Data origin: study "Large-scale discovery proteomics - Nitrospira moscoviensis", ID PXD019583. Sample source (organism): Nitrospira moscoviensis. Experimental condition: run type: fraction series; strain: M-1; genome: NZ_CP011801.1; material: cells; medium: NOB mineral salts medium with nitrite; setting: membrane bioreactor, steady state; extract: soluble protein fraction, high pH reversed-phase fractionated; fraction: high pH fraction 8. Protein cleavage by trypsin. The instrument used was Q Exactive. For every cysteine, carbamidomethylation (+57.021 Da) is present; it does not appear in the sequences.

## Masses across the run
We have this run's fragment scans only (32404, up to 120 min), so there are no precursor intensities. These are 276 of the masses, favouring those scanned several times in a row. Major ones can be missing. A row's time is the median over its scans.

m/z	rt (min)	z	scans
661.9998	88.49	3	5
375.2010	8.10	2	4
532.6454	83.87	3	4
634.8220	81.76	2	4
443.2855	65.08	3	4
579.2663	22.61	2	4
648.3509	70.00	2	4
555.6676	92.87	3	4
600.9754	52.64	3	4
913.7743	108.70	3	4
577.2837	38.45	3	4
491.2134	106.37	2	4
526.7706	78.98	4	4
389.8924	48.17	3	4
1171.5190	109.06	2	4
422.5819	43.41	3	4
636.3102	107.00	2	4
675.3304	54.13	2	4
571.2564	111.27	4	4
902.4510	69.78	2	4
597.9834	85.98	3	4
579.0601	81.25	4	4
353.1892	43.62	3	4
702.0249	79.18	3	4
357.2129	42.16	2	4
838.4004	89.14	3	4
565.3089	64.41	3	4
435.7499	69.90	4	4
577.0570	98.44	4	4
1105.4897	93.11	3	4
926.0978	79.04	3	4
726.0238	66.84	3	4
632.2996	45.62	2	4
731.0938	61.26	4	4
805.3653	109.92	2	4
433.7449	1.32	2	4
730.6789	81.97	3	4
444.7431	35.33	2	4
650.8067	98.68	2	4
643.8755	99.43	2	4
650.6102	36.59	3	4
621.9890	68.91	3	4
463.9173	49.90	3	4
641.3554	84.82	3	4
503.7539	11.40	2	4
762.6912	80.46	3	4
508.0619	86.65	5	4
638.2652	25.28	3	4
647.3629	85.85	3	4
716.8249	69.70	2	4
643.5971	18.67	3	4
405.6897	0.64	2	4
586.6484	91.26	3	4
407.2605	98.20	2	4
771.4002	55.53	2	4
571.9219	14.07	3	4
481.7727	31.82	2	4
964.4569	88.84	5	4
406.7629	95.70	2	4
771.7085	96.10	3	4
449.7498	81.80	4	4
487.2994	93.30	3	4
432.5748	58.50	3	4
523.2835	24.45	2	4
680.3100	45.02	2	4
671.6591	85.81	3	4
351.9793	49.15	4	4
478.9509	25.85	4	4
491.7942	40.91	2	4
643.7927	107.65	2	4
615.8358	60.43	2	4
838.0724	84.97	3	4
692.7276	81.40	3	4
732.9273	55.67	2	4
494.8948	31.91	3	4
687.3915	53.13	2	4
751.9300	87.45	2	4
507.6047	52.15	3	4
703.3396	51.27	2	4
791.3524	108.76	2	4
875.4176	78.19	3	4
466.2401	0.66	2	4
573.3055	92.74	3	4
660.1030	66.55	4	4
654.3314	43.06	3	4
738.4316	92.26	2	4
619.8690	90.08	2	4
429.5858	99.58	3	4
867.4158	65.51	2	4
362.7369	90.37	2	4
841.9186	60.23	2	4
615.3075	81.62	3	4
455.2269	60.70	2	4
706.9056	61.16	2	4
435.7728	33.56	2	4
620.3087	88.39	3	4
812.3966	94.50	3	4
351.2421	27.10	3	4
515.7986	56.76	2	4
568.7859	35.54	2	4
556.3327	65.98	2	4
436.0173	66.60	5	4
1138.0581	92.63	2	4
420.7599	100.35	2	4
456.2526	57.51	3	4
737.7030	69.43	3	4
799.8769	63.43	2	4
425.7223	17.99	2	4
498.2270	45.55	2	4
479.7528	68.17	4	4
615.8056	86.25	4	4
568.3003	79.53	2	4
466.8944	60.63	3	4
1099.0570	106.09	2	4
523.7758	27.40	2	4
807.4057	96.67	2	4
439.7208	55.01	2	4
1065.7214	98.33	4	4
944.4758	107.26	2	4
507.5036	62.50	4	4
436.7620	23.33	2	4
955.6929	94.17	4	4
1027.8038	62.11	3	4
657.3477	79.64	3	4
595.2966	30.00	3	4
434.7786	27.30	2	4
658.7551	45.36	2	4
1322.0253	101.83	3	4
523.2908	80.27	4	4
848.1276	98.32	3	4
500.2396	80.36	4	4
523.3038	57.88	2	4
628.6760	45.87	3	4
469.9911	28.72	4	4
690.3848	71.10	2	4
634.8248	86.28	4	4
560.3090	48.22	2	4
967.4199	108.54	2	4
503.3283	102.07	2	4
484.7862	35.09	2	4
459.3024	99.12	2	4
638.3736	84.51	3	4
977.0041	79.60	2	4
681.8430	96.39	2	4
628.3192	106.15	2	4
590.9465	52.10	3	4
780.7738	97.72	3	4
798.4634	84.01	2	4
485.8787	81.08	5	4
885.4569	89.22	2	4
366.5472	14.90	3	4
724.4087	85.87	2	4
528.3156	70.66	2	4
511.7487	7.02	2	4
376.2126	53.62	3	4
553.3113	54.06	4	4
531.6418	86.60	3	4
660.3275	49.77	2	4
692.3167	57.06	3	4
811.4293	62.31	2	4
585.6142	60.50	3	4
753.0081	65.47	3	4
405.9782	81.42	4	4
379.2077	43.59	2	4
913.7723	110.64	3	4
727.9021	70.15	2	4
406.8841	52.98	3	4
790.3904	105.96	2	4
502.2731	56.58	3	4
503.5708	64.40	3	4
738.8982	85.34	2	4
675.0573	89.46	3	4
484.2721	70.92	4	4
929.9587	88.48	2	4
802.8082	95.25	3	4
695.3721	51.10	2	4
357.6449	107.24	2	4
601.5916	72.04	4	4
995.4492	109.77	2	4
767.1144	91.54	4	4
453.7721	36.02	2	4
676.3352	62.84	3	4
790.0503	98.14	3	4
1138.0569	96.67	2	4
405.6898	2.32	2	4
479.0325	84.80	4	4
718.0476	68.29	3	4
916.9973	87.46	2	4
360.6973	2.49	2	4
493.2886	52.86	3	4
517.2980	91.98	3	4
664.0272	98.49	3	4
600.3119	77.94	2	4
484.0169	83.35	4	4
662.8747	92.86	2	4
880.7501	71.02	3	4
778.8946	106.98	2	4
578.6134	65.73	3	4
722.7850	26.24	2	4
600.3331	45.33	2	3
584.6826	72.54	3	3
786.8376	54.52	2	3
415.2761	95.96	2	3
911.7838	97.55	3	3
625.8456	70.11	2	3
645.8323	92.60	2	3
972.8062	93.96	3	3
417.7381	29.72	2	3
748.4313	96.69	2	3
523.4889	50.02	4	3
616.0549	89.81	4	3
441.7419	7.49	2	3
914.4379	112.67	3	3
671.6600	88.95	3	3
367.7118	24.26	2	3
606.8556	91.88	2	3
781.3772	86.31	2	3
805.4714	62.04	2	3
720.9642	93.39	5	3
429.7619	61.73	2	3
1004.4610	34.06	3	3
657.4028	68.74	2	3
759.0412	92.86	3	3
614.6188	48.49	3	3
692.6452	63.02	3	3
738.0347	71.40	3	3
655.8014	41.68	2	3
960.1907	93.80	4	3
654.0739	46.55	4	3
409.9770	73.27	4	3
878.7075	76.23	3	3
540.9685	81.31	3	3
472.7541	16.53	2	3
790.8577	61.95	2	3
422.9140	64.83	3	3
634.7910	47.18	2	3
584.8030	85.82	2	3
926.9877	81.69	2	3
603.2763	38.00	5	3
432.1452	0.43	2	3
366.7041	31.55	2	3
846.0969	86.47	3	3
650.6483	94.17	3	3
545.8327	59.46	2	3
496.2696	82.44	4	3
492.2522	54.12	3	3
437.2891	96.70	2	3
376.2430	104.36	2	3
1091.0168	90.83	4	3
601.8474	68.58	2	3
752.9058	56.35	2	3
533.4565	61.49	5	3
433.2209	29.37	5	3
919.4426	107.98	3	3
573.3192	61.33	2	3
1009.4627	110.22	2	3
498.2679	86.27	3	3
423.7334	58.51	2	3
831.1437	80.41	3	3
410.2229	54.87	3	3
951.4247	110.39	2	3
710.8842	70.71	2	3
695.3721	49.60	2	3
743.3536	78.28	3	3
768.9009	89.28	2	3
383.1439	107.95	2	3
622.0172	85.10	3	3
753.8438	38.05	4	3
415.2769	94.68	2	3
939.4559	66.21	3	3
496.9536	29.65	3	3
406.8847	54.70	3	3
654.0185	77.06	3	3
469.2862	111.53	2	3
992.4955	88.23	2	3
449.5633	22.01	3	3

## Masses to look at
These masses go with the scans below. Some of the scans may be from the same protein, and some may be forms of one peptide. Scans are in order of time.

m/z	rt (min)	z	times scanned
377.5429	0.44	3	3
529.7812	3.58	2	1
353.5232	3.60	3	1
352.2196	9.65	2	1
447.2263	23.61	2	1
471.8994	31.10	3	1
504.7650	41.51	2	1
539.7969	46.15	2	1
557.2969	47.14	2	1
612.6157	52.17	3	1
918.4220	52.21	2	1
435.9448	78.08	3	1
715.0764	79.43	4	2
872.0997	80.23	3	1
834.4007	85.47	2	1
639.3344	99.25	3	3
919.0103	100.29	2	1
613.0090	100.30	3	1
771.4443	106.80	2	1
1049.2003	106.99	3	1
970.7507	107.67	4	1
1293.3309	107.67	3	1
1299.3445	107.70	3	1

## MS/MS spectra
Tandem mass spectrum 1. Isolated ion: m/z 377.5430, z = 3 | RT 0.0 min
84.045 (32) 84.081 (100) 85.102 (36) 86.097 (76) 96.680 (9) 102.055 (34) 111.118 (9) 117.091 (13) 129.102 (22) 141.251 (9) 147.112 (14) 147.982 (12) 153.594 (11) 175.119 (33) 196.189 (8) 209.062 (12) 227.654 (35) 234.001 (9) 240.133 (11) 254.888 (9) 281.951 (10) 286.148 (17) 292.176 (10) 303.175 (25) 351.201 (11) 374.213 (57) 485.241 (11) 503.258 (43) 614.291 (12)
Best candidate: KKELEEAQR, 99%
Protein: Putative dihem cytochrome c (NITMOv2_0741, A0A0K2G990)
Fragment annotation: imm E-H2O (84.045), imm K-NH3 (84.081), imm L/I (86.097), imm E (102.055), b2 2+ (129.102), y1 (175.119), y2-NH3 (286.148), y2 (303.175), y3 (374.213), y4-H2O (485.241), y4 (503.258), y5-H2O (614.291)

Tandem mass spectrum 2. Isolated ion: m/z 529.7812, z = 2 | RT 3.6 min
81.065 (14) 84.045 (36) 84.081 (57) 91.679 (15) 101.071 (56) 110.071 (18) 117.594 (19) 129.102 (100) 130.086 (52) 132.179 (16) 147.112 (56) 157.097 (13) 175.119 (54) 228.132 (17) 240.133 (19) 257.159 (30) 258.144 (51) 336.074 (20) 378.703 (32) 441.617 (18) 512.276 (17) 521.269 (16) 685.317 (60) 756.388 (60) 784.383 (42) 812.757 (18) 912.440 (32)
Best candidate: VGERDQVQK, 99%
Protein: GMP synthase [glutamine-hydrolyzing] (guaA, A0A0K2GB03)
Fragment annotation: imm E-H2O (84.045), imm K-NH3 (84.081), imm Q (101.071), a2 (129.102), y1-NH3 (130.086), y1 (147.112), b2 (157.097), internal QV (228.132), y2-H2O (257.159), a3 (258.144), y6-NH3 2+ (378.703), b6 (685.317), y6-NH3 (756.388), b7 (784.383), b8 (912.440)

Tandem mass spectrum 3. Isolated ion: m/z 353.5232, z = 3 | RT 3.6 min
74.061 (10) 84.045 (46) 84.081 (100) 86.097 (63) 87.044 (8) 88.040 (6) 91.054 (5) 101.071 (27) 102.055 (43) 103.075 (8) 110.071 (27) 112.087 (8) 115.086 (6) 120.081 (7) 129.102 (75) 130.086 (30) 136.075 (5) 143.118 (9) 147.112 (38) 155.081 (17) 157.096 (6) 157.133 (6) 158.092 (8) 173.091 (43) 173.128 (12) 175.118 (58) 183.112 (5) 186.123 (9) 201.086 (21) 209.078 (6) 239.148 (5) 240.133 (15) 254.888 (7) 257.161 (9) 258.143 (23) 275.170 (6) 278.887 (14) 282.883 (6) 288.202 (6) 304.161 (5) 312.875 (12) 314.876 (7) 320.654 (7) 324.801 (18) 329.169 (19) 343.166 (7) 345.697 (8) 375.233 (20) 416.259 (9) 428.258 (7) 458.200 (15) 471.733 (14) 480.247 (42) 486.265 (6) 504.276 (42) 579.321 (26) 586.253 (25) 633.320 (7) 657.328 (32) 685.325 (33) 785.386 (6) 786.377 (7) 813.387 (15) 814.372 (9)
Same neutral mass as scan 2, in a different charge state and at about the same time. Shared peaks include scan 2's b2, b6 and y1.
Best candidate: VGERDQVQK, 99%
Protein: GMP synthase [glutamine-hydrolyzing] (guaA, A0A0K2GB03)
Fragment annotation: y1 2+ (74.061), imm E-H2O (84.045), imm K-NH3 (84.081), imm D (88.040), imm Q (101.071), imm E (102.055), imm R-NH3 (112.087), a2 (129.102), y1-NH3 (130.086), y1 (147.112), b2 (157.096), y2-H2O (257.161), a3 (258.143), y2 (275.170), b6 2+ (343.166), internal GERD (458.200), y8-NH3 2+ (471.733), y8 2+ (480.247), a6 (657.328), b6 (685.325)

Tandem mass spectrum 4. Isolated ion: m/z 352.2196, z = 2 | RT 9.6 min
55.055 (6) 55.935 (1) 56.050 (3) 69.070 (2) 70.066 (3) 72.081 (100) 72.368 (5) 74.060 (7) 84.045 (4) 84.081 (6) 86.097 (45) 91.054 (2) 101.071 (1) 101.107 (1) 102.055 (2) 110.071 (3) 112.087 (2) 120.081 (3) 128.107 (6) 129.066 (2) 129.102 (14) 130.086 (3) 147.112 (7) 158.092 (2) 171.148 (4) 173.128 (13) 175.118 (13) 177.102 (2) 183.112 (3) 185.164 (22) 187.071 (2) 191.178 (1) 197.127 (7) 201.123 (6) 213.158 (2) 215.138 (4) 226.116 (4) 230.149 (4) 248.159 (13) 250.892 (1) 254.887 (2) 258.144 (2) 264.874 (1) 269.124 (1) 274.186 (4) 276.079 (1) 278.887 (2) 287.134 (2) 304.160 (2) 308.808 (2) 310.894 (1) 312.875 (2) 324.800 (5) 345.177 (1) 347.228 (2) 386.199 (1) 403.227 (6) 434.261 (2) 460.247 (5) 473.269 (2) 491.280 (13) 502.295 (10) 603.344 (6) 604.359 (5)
Best candidate: VLGSVTK, 99%
Protein: GMP synthase [glutamine-hydrolyzing] (guaA, A0A0K2GB03)
Fragment annotation: imm V (72.081), imm T (74.060), imm K-NH3 (84.081), imm L/I (86.097), imm K (101.107), y1-H2O (129.102), y1-NH3 (130.086), y1 (147.112), internal VT-CO (173.128), internal VT-H2O (183.112), a2 (185.164), internal VT (201.123), b2 (213.158), y2-H2O (230.149), y2 (248.159), internal LGS (258.144), internal GSVT (345.177), y3 (347.228), y4 (434.261), y5-H2O (473.269), y5 (491.280), y6 (604.359)

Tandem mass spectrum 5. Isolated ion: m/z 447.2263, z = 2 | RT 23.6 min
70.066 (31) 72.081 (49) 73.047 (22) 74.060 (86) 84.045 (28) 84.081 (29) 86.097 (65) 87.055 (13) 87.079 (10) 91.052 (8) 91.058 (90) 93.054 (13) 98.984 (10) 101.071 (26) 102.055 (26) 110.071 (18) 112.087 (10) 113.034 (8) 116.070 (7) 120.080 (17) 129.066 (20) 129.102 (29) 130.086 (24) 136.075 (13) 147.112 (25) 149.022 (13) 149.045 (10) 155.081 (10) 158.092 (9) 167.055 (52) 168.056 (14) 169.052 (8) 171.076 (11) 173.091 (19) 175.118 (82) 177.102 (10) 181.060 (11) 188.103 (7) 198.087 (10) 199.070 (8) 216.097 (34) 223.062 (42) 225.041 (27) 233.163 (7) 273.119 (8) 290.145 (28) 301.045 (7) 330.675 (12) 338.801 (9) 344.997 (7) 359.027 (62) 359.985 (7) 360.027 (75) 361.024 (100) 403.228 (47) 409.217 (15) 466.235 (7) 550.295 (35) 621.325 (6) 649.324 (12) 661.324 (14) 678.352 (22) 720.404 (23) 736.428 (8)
Best candidate: TNQFLDR, 99%
Protein: GMP synthase [glutamine-hydrolyzing] (guaA, A0A0K2GB03)
Fragment annotation: a1 (74.060), imm Q-NH3 (84.045), imm L/I (86.097), imm N (87.055), imm Q (101.071), imm R-NH3 (112.087), imm F (120.080), y1-NH3 (158.092), y1 (175.118), a2 (188.103), b2-H2O (198.087), b2-NH3 (199.070), b2 (216.097), y2-NH3 (273.119), y2 (290.145), y5-H2O 2+ (330.675), y3 (403.228), y4 (550.295), y5-NH3 (661.324), y5 (678.352)

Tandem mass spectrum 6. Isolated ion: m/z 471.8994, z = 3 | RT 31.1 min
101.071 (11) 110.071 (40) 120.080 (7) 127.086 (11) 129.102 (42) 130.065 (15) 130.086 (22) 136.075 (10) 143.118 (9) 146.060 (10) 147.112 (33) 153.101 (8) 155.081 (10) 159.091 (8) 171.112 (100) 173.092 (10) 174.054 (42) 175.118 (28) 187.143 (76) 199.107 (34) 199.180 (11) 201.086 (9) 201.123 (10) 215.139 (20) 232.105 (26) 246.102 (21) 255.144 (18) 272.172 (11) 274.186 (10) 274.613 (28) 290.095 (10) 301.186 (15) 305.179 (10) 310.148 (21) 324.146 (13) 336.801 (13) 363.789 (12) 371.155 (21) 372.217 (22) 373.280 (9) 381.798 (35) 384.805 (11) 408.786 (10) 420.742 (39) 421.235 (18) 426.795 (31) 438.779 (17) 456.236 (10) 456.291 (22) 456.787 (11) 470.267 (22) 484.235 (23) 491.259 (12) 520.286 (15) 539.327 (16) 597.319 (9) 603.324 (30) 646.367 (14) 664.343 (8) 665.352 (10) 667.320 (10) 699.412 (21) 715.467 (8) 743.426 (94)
Best candidate: HESHGVLYWGTK, 90%
Protein: Glycosyltransferase RgtA/B/C/D-like domain-containing protein (NITMOv2_3375, A0A0K2GGM0)
Fragment annotation: imm H (110.071), y1-H2O (129.102), y1-NH3 (130.086), imm Y (136.075), y1 (147.112), imm W (159.091), b4 2+ (246.102), b5 2+ (274.613), y3 (305.179), b6 2+ (324.146), y4 (491.259)

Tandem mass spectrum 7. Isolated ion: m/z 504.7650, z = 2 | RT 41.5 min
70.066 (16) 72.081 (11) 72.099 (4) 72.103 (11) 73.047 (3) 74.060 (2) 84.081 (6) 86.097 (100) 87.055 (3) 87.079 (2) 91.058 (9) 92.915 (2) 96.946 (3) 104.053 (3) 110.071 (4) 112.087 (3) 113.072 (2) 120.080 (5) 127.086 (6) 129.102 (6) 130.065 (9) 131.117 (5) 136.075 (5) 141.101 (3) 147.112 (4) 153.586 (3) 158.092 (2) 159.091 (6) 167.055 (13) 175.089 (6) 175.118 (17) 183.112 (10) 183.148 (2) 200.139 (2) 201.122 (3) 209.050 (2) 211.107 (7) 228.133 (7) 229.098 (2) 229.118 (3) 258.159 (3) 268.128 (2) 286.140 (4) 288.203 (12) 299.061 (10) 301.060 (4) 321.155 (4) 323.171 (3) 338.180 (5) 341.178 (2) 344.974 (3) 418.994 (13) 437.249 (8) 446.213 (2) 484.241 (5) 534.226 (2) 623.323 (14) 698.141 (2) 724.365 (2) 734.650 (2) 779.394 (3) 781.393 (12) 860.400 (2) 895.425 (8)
Best candidate: LNGTWVYR, 99%
Protein: Putative dihem cytochrome c (NITMOv2_0741, A0A0K2G990)
Fragment annotation: imm V (72.081), imm T (74.060), imm L/I (86.097), imm N (87.055), imm R-NH3 (112.087), imm Y (136.075), y1-NH3 (158.092), imm W (159.091), y1 (175.118), a2 (200.139), b2-NH3 (211.107), b2 (228.133), b3-NH3 (268.128), y2-NH3 (321.155), y2 (338.180), y3 (437.249), y4 (623.323), y5 (724.365), y6 (781.393), y7 (895.425)

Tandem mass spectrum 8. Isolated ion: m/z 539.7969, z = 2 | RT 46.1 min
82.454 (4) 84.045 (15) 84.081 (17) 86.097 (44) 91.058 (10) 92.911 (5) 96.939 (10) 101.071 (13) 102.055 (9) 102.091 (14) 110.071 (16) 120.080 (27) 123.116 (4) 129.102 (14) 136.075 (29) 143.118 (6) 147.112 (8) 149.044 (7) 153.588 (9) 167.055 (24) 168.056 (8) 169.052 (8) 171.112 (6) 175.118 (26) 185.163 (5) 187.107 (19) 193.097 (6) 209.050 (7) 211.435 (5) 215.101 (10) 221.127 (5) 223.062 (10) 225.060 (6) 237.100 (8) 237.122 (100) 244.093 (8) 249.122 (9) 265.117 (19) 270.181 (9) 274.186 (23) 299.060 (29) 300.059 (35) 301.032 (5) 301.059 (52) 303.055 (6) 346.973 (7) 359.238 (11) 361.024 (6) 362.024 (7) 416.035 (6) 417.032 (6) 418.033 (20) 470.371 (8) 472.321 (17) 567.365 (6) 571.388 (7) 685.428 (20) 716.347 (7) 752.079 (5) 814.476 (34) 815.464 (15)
Best candidate: TYENVIAIR, 99%
Protein: GMP synthase [glutamine-hydrolyzing] (guaA, A0A0K2GB03)
Fragment annotation: imm E-H2O (84.045), imm L/I (86.097), imm E (102.055), imm Y (136.075), y1 (175.118), a2 (237.122), b2 (265.117), y3 (359.238), y4 (472.321), y5 (571.388), y6 (685.428), y7 (814.476)

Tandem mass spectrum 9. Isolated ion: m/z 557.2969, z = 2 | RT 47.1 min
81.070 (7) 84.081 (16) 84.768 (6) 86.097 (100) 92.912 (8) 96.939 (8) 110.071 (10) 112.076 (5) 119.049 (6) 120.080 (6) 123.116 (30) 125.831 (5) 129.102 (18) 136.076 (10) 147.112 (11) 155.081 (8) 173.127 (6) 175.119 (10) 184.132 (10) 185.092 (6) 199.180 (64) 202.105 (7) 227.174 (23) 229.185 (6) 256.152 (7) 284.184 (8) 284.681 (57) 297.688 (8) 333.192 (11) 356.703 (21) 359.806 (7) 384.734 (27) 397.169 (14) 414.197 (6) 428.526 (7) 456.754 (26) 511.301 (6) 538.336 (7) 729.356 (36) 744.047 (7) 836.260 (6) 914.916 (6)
Best candidate: LIASPPSDWK, 90%
Protein: Glycosyltransferase RgtA/B/C/D-like domain-containing protein (NITMOv2_3375, A0A0K2GGM0)
Fragment annotation: imm K-NH3 (84.081), imm L/I (86.097), y1-H2O (129.102), y1 (147.112), a2 (199.180), b2 (227.174), y2 (333.192), internal PPSD (397.169), y6 (729.356)

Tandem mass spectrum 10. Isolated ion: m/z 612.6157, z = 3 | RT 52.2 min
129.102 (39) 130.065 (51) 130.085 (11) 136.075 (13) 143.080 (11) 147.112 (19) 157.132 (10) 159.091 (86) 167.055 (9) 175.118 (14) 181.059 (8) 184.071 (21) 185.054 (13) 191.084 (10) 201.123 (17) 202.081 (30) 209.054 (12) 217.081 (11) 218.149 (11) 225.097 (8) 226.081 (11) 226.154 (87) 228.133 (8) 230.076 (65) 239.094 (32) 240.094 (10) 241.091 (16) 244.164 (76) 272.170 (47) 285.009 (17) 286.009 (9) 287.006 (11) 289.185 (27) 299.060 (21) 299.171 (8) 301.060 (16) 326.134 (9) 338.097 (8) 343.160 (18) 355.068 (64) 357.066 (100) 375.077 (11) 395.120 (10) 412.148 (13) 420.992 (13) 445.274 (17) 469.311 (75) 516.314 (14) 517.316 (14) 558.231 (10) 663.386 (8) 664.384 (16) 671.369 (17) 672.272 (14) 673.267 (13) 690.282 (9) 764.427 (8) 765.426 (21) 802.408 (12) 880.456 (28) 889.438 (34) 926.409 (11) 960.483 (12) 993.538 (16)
Best candidate: QNEGFNWASMSDPKPK, 99%
Protein: Putative dihem cytochrome c (NITMOv2_0741, A0A0K2G990)
Fragment annotation: y1-H2O (129.102), y1-NH3 (130.085), y1 (147.112), imm W (159.091), b2-H2O (225.097), b2-NH3 (226.081), y2-H2O (226.154), y2 (244.164), b4-NH3 (412.148), y4 (469.311), b5-H2O (558.231), y6 (671.369), b6-H2O (672.272), b6 (690.282), y7 (802.408), y8 (889.438), y9 (960.483)

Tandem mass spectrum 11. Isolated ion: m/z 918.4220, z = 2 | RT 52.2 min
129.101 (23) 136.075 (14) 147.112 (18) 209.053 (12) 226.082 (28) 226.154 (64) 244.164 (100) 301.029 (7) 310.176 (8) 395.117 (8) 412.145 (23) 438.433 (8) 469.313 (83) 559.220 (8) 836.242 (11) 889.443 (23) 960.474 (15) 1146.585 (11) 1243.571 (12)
Same neutral mass as scan 10, at another charge and at about the same time. Recurring here: scan 10's y1, y2, y4, y8 and y9.
Best candidate: QNEGFNWASMSDPKPK, 90%
Protein: Putative dihem cytochrome c (NITMOv2_0741, A0A0K2G990)
Fragment annotation: y1-H2O (129.101), y1 (147.112), b2-NH3 (226.082), y2-H2O (226.154), y2 (244.164), b4-NH3 (412.145), y4 (469.313), b5-NH3 (559.220), y8 (889.443), y9 (960.474), y11-NH3 (1243.571)

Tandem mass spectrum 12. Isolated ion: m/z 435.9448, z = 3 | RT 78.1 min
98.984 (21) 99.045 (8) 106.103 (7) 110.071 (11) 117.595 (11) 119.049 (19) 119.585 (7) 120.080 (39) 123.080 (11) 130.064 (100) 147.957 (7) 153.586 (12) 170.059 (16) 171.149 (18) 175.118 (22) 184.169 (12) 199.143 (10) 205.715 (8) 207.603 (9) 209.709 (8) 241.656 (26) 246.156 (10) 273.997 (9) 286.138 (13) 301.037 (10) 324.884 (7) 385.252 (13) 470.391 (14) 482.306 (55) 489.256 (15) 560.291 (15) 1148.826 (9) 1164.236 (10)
Best candidate: LNTVALLVPPLR, 90%
Protein: Transcriptional regulatory protein ZraR (zraR, A0A0K2GBJ1)
Fragment annotation: y1 (175.118), y4 2+ (241.656), y3 (385.252), y4 (482.306)

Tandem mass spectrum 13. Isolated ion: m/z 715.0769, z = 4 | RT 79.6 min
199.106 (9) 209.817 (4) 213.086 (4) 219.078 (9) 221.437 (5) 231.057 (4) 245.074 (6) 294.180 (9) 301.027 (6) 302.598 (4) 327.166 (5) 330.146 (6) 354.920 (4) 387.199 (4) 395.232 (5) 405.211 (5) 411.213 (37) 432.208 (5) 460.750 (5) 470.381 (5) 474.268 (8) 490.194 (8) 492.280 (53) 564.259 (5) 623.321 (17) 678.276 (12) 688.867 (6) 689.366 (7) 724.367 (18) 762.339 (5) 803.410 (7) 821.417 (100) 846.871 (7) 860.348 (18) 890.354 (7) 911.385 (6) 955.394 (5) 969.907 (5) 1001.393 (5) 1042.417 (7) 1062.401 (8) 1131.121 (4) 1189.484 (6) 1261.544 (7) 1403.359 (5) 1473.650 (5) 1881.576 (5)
Best candidate: DMKDTSPDGDKIGDDEFAVPTMPTFK, 90%
Protein: Putative dihem cytochrome c (NITMOv2_0741, A0A0K2G990)
Fragment annotation: internal PT (199.106), internal PD (213.086), a2 (219.078), internal DE (245.074), y2 (294.180), internal PTM (330.146), y3 (395.232), y7 2+ (411.213), internal KDTS (432.208), y8 2+ (460.750), y4-H2O (474.268), b4 (490.194), y4 (492.280), y5 (623.321), b6 (678.276), y6 (724.367), y7-H2O (803.410), y7 (821.417), b16 2+ (860.348), b8 (890.354), b10 (1062.401)

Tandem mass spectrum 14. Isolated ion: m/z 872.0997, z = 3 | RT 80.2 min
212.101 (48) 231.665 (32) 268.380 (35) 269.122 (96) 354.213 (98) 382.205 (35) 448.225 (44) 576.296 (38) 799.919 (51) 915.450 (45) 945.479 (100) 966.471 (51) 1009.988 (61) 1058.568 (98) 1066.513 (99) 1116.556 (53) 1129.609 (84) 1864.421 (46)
Best candidate: none found

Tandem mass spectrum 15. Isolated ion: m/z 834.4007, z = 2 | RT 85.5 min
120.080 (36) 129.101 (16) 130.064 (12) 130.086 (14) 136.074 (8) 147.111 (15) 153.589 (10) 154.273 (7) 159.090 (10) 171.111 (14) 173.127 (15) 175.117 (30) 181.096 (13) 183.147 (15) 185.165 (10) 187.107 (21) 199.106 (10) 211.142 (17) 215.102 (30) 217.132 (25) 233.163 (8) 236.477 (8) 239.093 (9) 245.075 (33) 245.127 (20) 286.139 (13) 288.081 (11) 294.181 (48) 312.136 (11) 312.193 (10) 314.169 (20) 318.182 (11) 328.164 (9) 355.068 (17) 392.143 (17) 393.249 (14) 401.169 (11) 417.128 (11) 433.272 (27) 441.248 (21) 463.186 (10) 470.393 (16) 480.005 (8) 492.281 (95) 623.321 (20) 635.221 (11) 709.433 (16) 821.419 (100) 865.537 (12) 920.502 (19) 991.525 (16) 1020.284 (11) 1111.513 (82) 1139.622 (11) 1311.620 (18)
Compared with scan 13, this peptide measures about 1189.49 Da lighter. The peaks in common include that scan's y2, y4, y5 and y7.
Best candidate: IGDDEFAVPTMPTFK, 99%
Protein: Putative dihem cytochrome c (NITMOv2_0741, A0A0K2G990)
Fragment annotation: imm F (120.080), y1-H2O (129.101), y1-NH3 (130.086), y1 (147.111), b2 (171.111), b3 (286.139), internal GDD (288.081), y2 (294.181), internal FAV (318.182), internal DEF (392.143), b4 (401.169), y4 (492.281), y5 (623.321), y7 (821.419), y9 (991.525)

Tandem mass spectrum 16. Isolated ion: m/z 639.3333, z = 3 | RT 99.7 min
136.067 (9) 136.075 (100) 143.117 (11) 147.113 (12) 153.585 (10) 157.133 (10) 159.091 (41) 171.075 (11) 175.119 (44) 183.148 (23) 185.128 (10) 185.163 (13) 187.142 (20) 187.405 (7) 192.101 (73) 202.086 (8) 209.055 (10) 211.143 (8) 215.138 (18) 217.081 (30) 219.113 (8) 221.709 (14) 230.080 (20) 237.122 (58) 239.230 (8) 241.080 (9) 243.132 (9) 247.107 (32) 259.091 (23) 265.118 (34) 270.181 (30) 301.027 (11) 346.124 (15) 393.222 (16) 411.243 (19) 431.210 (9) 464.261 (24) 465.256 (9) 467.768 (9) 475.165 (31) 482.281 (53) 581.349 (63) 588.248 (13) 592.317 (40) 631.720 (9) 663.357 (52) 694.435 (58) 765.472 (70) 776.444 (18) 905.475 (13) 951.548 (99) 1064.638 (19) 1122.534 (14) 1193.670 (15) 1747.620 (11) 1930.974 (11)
Best candidate: YTLSEEEIWAIVAHVR, 99%
Protein: Putative dihem cytochrome c (NITMOv2_0741, A0A0K2G990)
Fragment annotation: imm Y (136.075), internal AI-CO (157.133), imm W (159.091), y1 (175.119), internal AI (185.128), internal TL-CO (187.142), internal TL (215.138), internal SE (217.081), a2 (237.122), internal EE-H2O (241.080), internal EI (243.132), b2-H2O (247.107), internal EE (259.091), b2 (265.118), internal SEE (346.124), y3 (411.243), internal TLSE (431.210), y4-NH3 (465.256), y8-NH3 2+ (467.768), internal SEEE (475.165), y4 (482.281), y5 (581.349), y6 (694.435), y7 (765.472), y8 (951.548), y9 (1064.638), y10 (1193.670)

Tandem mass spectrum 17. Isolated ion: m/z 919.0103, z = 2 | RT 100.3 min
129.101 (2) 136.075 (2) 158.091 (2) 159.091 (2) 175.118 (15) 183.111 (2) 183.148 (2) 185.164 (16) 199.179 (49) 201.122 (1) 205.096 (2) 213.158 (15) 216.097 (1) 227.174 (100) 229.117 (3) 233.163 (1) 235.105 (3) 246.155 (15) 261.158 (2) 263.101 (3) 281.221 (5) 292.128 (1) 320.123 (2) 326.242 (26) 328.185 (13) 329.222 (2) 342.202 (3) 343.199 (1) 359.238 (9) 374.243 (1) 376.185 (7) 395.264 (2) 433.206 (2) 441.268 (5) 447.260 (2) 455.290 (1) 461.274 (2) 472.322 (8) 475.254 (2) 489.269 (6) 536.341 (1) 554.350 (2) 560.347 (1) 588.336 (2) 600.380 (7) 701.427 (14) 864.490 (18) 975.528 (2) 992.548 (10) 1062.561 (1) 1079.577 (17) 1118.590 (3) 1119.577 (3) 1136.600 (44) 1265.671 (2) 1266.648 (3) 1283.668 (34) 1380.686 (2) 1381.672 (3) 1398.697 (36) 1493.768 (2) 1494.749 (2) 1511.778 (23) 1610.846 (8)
Best candidate: ILVLDFGSQYTQLIAR, 99%
Protein: GMP synthase [glutamine-hydrolyzing] (guaA, A0A0K2GB03)
Fragment annotation: imm Y (136.075), y1-NH3 (158.091), y1 (175.118), internal LV-CO (185.164), a2 (199.179), internal LD-CO (201.122), internal FG (205.096), internal LV (213.158), internal SQ (216.097), b2 (227.174), internal LD (229.117), internal DF-CO (235.105), y2 (246.155), internal DF (263.101), internal QY (292.128), internal DFG (320.123), b3 (326.242), internal VLD (328.185), y3 (359.238), internal LDF (376.185), internal LDFG (433.206), internal LVLD (441.268), y4 (472.322), internal VLDF (475.254), b5-H2O (536.341), b5 (554.350), y5 (600.380), b6 (701.427), y7 (864.490), y8-NH3 (975.528), y8 (992.548), y9-NH3 (1062.561), y9 (1079.577), b10-H2O (1118.590), b10 (1136.600), y11-NH3 (1266.648), y11 (1283.668), y12-H2O (1380.686), y12-NH3 (1381.672), y12 (1398.697), y13-H2O (1493.768), y13-NH3 (1494.749), y13 (1511.778), y14 (1610.846)

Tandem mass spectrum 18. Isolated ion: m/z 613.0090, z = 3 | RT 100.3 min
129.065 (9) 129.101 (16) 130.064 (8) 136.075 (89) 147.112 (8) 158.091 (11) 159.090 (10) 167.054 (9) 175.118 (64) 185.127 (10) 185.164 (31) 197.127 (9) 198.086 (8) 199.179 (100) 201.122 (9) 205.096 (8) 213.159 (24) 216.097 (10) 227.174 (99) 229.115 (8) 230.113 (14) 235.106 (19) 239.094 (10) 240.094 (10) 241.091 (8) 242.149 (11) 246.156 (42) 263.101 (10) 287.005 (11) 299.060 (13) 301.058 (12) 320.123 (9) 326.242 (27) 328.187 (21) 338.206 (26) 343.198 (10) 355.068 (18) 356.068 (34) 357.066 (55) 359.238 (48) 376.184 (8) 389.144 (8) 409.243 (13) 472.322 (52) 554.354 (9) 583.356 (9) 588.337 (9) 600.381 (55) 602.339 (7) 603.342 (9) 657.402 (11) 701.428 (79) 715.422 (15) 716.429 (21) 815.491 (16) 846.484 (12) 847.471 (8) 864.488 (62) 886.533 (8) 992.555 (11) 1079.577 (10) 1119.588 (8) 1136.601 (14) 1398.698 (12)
Same neutral mass as scan 17, in a different charge state and at about the same time. The peaks in common include scan 17's y2, y3, y4, y5, y7, y8, y9 and y12.
Best candidate: ILVLDFGSQYTQLIAR, 99%
Protein: GMP synthase [glutamine-hydrolyzing] (guaA, A0A0K2GB03)
Fragment annotation: imm Y (136.075), y1-NH3 (158.091), y1 (175.118), internal IA (185.127), internal LV-CO (185.164), internal SQ-H2O (198.086), a2 (199.179), internal LD-CO (201.122), internal FG (205.096), internal LV (213.159), internal SQ (216.097), b2 (227.174), internal LD (229.115), internal TQ (230.113), internal DF-CO (235.106), internal QL (242.149), y2 (246.156), internal DF (263.101), internal DFG (320.123), b3 (326.242), internal VLD (328.187), internal TQL (343.198), y3 (359.238), internal LDF (376.184), y4 (472.322), b5 (554.354), y5-NH3 (583.356), y5 (600.381), b6 (701.428), y7-H2O (846.484), y7-NH3 (847.471), y7 (864.488), y8 (992.555), y9 (1079.577), b10 (1136.601), y12 (1398.698)

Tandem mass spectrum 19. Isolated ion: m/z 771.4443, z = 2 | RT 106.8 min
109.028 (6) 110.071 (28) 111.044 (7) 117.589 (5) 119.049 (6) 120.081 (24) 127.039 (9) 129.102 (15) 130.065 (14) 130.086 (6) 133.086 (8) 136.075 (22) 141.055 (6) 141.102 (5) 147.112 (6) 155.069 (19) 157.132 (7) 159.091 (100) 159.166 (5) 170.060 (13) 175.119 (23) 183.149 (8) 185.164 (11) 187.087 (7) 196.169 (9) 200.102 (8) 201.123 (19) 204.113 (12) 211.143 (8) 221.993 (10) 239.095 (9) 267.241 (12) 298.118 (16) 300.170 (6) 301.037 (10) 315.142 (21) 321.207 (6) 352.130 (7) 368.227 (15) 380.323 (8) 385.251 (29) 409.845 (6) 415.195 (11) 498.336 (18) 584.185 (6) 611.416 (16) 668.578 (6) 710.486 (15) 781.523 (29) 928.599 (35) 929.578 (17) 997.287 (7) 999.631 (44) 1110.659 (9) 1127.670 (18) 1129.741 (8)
Best candidate: DIWQAFAVLLPIR, 99%
Protein: GMP synthase [glutamine-hydrolyzing] (guaA, A0A0K2GB03)
Fragment annotation: imm F (120.081), imm W (159.091), y1 (175.119), internal LP-CO (183.149), internal QA (200.102), a2 (201.123), internal LP (211.143), internal IW (300.170), internal WQ (315.142), y3-NH3 (368.227), y3 (385.251), b3 (415.195), y4 (498.336), y5 (611.416), y6 (710.486), y7 (781.523), y8 (928.599), y9 (999.631), y10-NH3 (1110.659), y10 (1127.670)

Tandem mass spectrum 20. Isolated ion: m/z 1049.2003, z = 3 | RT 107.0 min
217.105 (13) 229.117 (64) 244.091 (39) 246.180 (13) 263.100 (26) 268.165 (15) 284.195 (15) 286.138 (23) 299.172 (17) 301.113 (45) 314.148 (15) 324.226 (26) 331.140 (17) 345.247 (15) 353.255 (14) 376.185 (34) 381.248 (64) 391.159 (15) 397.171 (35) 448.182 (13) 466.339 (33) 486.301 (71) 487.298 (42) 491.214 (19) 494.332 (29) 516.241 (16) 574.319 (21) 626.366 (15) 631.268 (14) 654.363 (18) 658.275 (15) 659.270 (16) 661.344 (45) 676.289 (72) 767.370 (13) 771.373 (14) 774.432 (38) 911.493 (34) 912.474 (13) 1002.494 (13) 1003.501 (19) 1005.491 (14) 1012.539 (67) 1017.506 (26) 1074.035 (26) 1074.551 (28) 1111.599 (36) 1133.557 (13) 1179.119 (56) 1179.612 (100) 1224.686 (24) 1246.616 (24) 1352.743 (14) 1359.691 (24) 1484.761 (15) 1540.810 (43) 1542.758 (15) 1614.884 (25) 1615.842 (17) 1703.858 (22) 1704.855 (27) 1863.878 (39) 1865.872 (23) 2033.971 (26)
Best candidate: DLFDQGIPILGICYGMQLVTHLSGGDVVK, 99%
Protein: GMP synthase [glutamine-hydrolyzing] (guaA, A0A0K2GB03)
Fragment annotation: b2 (229.117), internal DQ (244.091), y2 (246.180), internal FD (263.100), internal GIP (268.165), internal ILG (284.195), internal QGI (299.172), internal DQG (301.113), internal IPI (324.226), internal GIC (331.140), y3 (345.247), b3 (376.185), internal GIPI (381.248), internal FDQ (391.159), internal FDQG (448.182), b4 (491.214), internal PILGI (494.332), y6 (574.319), internal PILGIC (654.363), b6-H2O (658.275), b6-NH3 (659.270), y7 (661.344), b6 (676.289), b7-H2O (771.373), y8 (774.432), y9 (911.493), y10 (1012.539), y19 2+ (1017.506), y20 2+ (1074.035), y11 (1111.599), y22 2+ (1179.119), y22 2+ isotope (1179.612), y12 (1224.686), y13 (1352.743), y15 (1540.810), y16 (1703.858), y16 isotope (1704.855), y17 (1863.878)

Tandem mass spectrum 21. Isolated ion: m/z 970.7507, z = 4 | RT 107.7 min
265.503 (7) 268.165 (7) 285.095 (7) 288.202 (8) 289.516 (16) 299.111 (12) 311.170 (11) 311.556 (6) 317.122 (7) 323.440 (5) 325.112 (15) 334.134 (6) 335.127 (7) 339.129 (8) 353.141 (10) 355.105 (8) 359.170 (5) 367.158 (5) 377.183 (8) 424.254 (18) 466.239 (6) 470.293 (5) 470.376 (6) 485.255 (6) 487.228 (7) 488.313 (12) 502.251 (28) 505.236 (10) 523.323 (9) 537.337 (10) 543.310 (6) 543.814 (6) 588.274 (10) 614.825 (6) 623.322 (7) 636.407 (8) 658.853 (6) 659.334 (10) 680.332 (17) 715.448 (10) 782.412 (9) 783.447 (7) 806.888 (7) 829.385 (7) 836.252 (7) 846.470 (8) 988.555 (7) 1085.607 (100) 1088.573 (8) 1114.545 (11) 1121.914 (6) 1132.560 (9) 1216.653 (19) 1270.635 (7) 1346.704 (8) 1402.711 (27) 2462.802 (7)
Best candidate: GAFTGATASTPGLIAAAAGGTLFLDELGEMPAAMQVSLLR selected as M+3, 90%
Protein: Transcriptional regulatory protein ZraR (zraR, A0A0K2GBJ1)
Fragment annotation: internal PGL (268.165), y2 (288.202), b4-H2O (359.170), b4 (377.183), b6-H2O (487.228), y4 (488.313), b6 (505.236), internal PGLIAA (523.323), y10 2+ (543.310), y10 2+ isotope (543.814), b7-H2O (588.274), y6 (715.448), y7 (846.470), y9 (988.555), y10 (1085.607), b13-H2O (1114.545), b13 (1132.560), y11 (1216.653), y13 (1402.711)

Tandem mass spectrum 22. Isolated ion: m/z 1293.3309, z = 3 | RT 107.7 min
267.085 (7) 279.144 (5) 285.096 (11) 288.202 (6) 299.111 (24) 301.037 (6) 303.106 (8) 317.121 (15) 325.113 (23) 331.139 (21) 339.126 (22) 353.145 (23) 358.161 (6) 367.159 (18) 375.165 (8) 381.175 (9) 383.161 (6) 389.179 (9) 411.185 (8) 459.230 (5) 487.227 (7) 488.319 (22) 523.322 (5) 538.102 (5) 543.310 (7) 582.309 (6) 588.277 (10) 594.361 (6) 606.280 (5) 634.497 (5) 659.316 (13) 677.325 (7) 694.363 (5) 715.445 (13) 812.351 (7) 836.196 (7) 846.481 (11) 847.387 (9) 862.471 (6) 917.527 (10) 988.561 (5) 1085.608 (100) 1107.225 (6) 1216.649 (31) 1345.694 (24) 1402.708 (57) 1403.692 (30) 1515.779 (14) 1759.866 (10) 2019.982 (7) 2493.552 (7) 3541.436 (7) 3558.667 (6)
Best candidate: GAFTGATASTPGLIAAAAGGTLFLDELGEMPAAMQVSLLR selected as M+1, 90%
Protein: Transcriptional regulatory protein ZraR (zraR, A0A0K2GBJ1)
Fragment annotation: y2 (288.202), internal LDE (358.161), b6-H2O (487.227), y4 (488.319), internal PGLIAA (523.322), y10 2+ (543.310), b7-H2O (588.277), b7 (606.280), b8-H2O (659.316), b8 (677.325), y6 (715.445), y7 (846.481), b10-H2O (847.387), y8 (917.527), y9 (988.561), y10 (1085.608), y11 (1216.649), y12 (1345.694), y13 (1402.708), y14 (1515.779), y16 (1759.866)

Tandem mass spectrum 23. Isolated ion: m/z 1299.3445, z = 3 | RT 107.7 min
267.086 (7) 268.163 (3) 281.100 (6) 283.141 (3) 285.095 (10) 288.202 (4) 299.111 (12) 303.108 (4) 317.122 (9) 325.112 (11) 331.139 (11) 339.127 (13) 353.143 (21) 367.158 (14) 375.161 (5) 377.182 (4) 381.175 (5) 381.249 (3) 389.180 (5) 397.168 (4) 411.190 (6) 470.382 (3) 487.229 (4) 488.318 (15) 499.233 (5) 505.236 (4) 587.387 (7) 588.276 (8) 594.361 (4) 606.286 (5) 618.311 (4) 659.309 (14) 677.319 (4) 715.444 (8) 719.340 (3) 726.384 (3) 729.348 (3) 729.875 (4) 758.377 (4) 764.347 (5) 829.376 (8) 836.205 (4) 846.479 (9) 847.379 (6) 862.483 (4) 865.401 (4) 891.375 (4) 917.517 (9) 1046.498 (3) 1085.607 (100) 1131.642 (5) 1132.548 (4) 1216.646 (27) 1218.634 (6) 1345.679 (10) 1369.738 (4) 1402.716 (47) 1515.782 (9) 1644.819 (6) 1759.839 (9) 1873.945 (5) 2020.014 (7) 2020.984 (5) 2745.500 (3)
Best candidate: GAFTGATASTP[+15.9949]GLIAAAAGGTLFLDELGEMPAAMQVSLLR selected as M+3, 90%
Protein: Transcriptional regulatory protein ZraR (zraR, A0A0K2GBJ1)
Fragment annotation: y2 (288.202), internal AMQ (331.139), b4 (377.182), b6-H2O (487.229), y4 (488.318), internal PAAMQ (499.233), b6 (505.236), y5 (587.387), b7-H2O (588.276), b7 (606.286), b8-H2O (659.309), b8 (677.319), y6 (715.444), b9 (764.347), y7 (846.479), b10-H2O (847.379), b10 (865.401), y8 (917.517), y10 (1085.607), y11 (1216.646), y12 (1345.679), y13 (1402.716), y14 (1515.782), y15 (1644.819), y16 (1759.839), b22 (1873.945), y18 (2020.014), b23 (2020.984)

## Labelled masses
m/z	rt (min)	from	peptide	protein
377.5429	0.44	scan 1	KKELEEAQR	Putative dihem cytochrome c (A0A0K2G990)
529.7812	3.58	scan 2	VGERDQVQK	guaA
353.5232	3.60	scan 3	VGERDQVQK	guaA
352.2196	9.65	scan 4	VLGSVTK	guaA
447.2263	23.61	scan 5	TNQFLDR	guaA
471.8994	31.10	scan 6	HESHGVLYWGTK	Glycosyltransferase RgtA/B/C/D-like domain-containing protein (A0A0K2GGM0)
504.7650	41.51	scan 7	LNGTWVYR	Putative dihem cytochrome c (A0A0K2G990)
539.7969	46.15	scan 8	TYENVIAIR	guaA
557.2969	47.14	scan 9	LIASPPSDWK	Glycosyltransferase RgtA/B/C/D-like domain-containing protein (A0A0K2GGM0)
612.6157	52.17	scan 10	QNEGFNWASMSDPKPK	Putative dihem cytochrome c (A0A0K2G990)
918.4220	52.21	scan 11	QNEGFNWASMSDPKPK	Putative dihem cytochrome c (A0A0K2G990)
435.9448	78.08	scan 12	LNTVALLVPPLR	zraR
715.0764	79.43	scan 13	DMKDTSPDGDKIGDDEFAVPTMPTFK	Putative dihem cytochrome c (A0A0K2G990)
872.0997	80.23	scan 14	unknown	-
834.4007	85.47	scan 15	IGDDEFAVPTMPTFK	Putative dihem cytochrome c (A0A0K2G990)
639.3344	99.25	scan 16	YTLSEEEIWAIVAHVR	Putative dihem cytochrome c (A0A0K2G990)
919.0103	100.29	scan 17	ILVLDFGSQYTQLIAR	guaA
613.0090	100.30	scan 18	ILVLDFGSQYTQLIAR	guaA
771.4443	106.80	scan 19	DIWQAFAVLLPIR	guaA
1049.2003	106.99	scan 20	DLFDQGIPILGICYGMQLVTHLSGGDVVK	guaA
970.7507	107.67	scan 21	GAFTGATASTPGLIAAAAGGTLFLDELGEMPAAMQVSLLR selected as M+3	zraR
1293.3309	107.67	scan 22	GAFTGATASTPGLIAAAAGGTLFLDELGEMPAAMQVSLLR selected as M+1	zraR
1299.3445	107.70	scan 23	GAFTGATASTP[+15.9949]GLIAAAAGGTLFLDELGEMPAAMQVSLLR selected as M+3	zraR

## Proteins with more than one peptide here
- Scans 1, 7, 10, 11, 13, 15 and 16: 6 peptides of Putative dihem cytochrome c (NITMOv2_0741, A0A0K2G990). These scans cover residues 52-67, 90-131, 146-154 and 277-284 of its 333 residues.
- Scans 2, 3, 4, 5, 8, 17, 18, 19 and 20: 7 peptides of GMP synthase [glutamine-hydrolyzing] (guaA, A0A0K2GB03). These scans cover residues 8-23, 72-100, 261-269, 285-291, 405-411, 436-448 and 458-466 of its 518 residues.
- Scans 6 and 9: 2 peptides of Glycosyltransferase RgtA/B/C/D-like domain-containing protein (NITMOv2_3375, A0A0K2GGM0). These scans cover residues 476-485 and 492-503 of its 550 residues.
- Scans 12, 21, 22 and 23: 2 peptides of Transcriptional regulatory protein ZraR (zraR, A0A0K2GBJ1). These scans cover residues 216-255 and 302-313 of its 445 residues.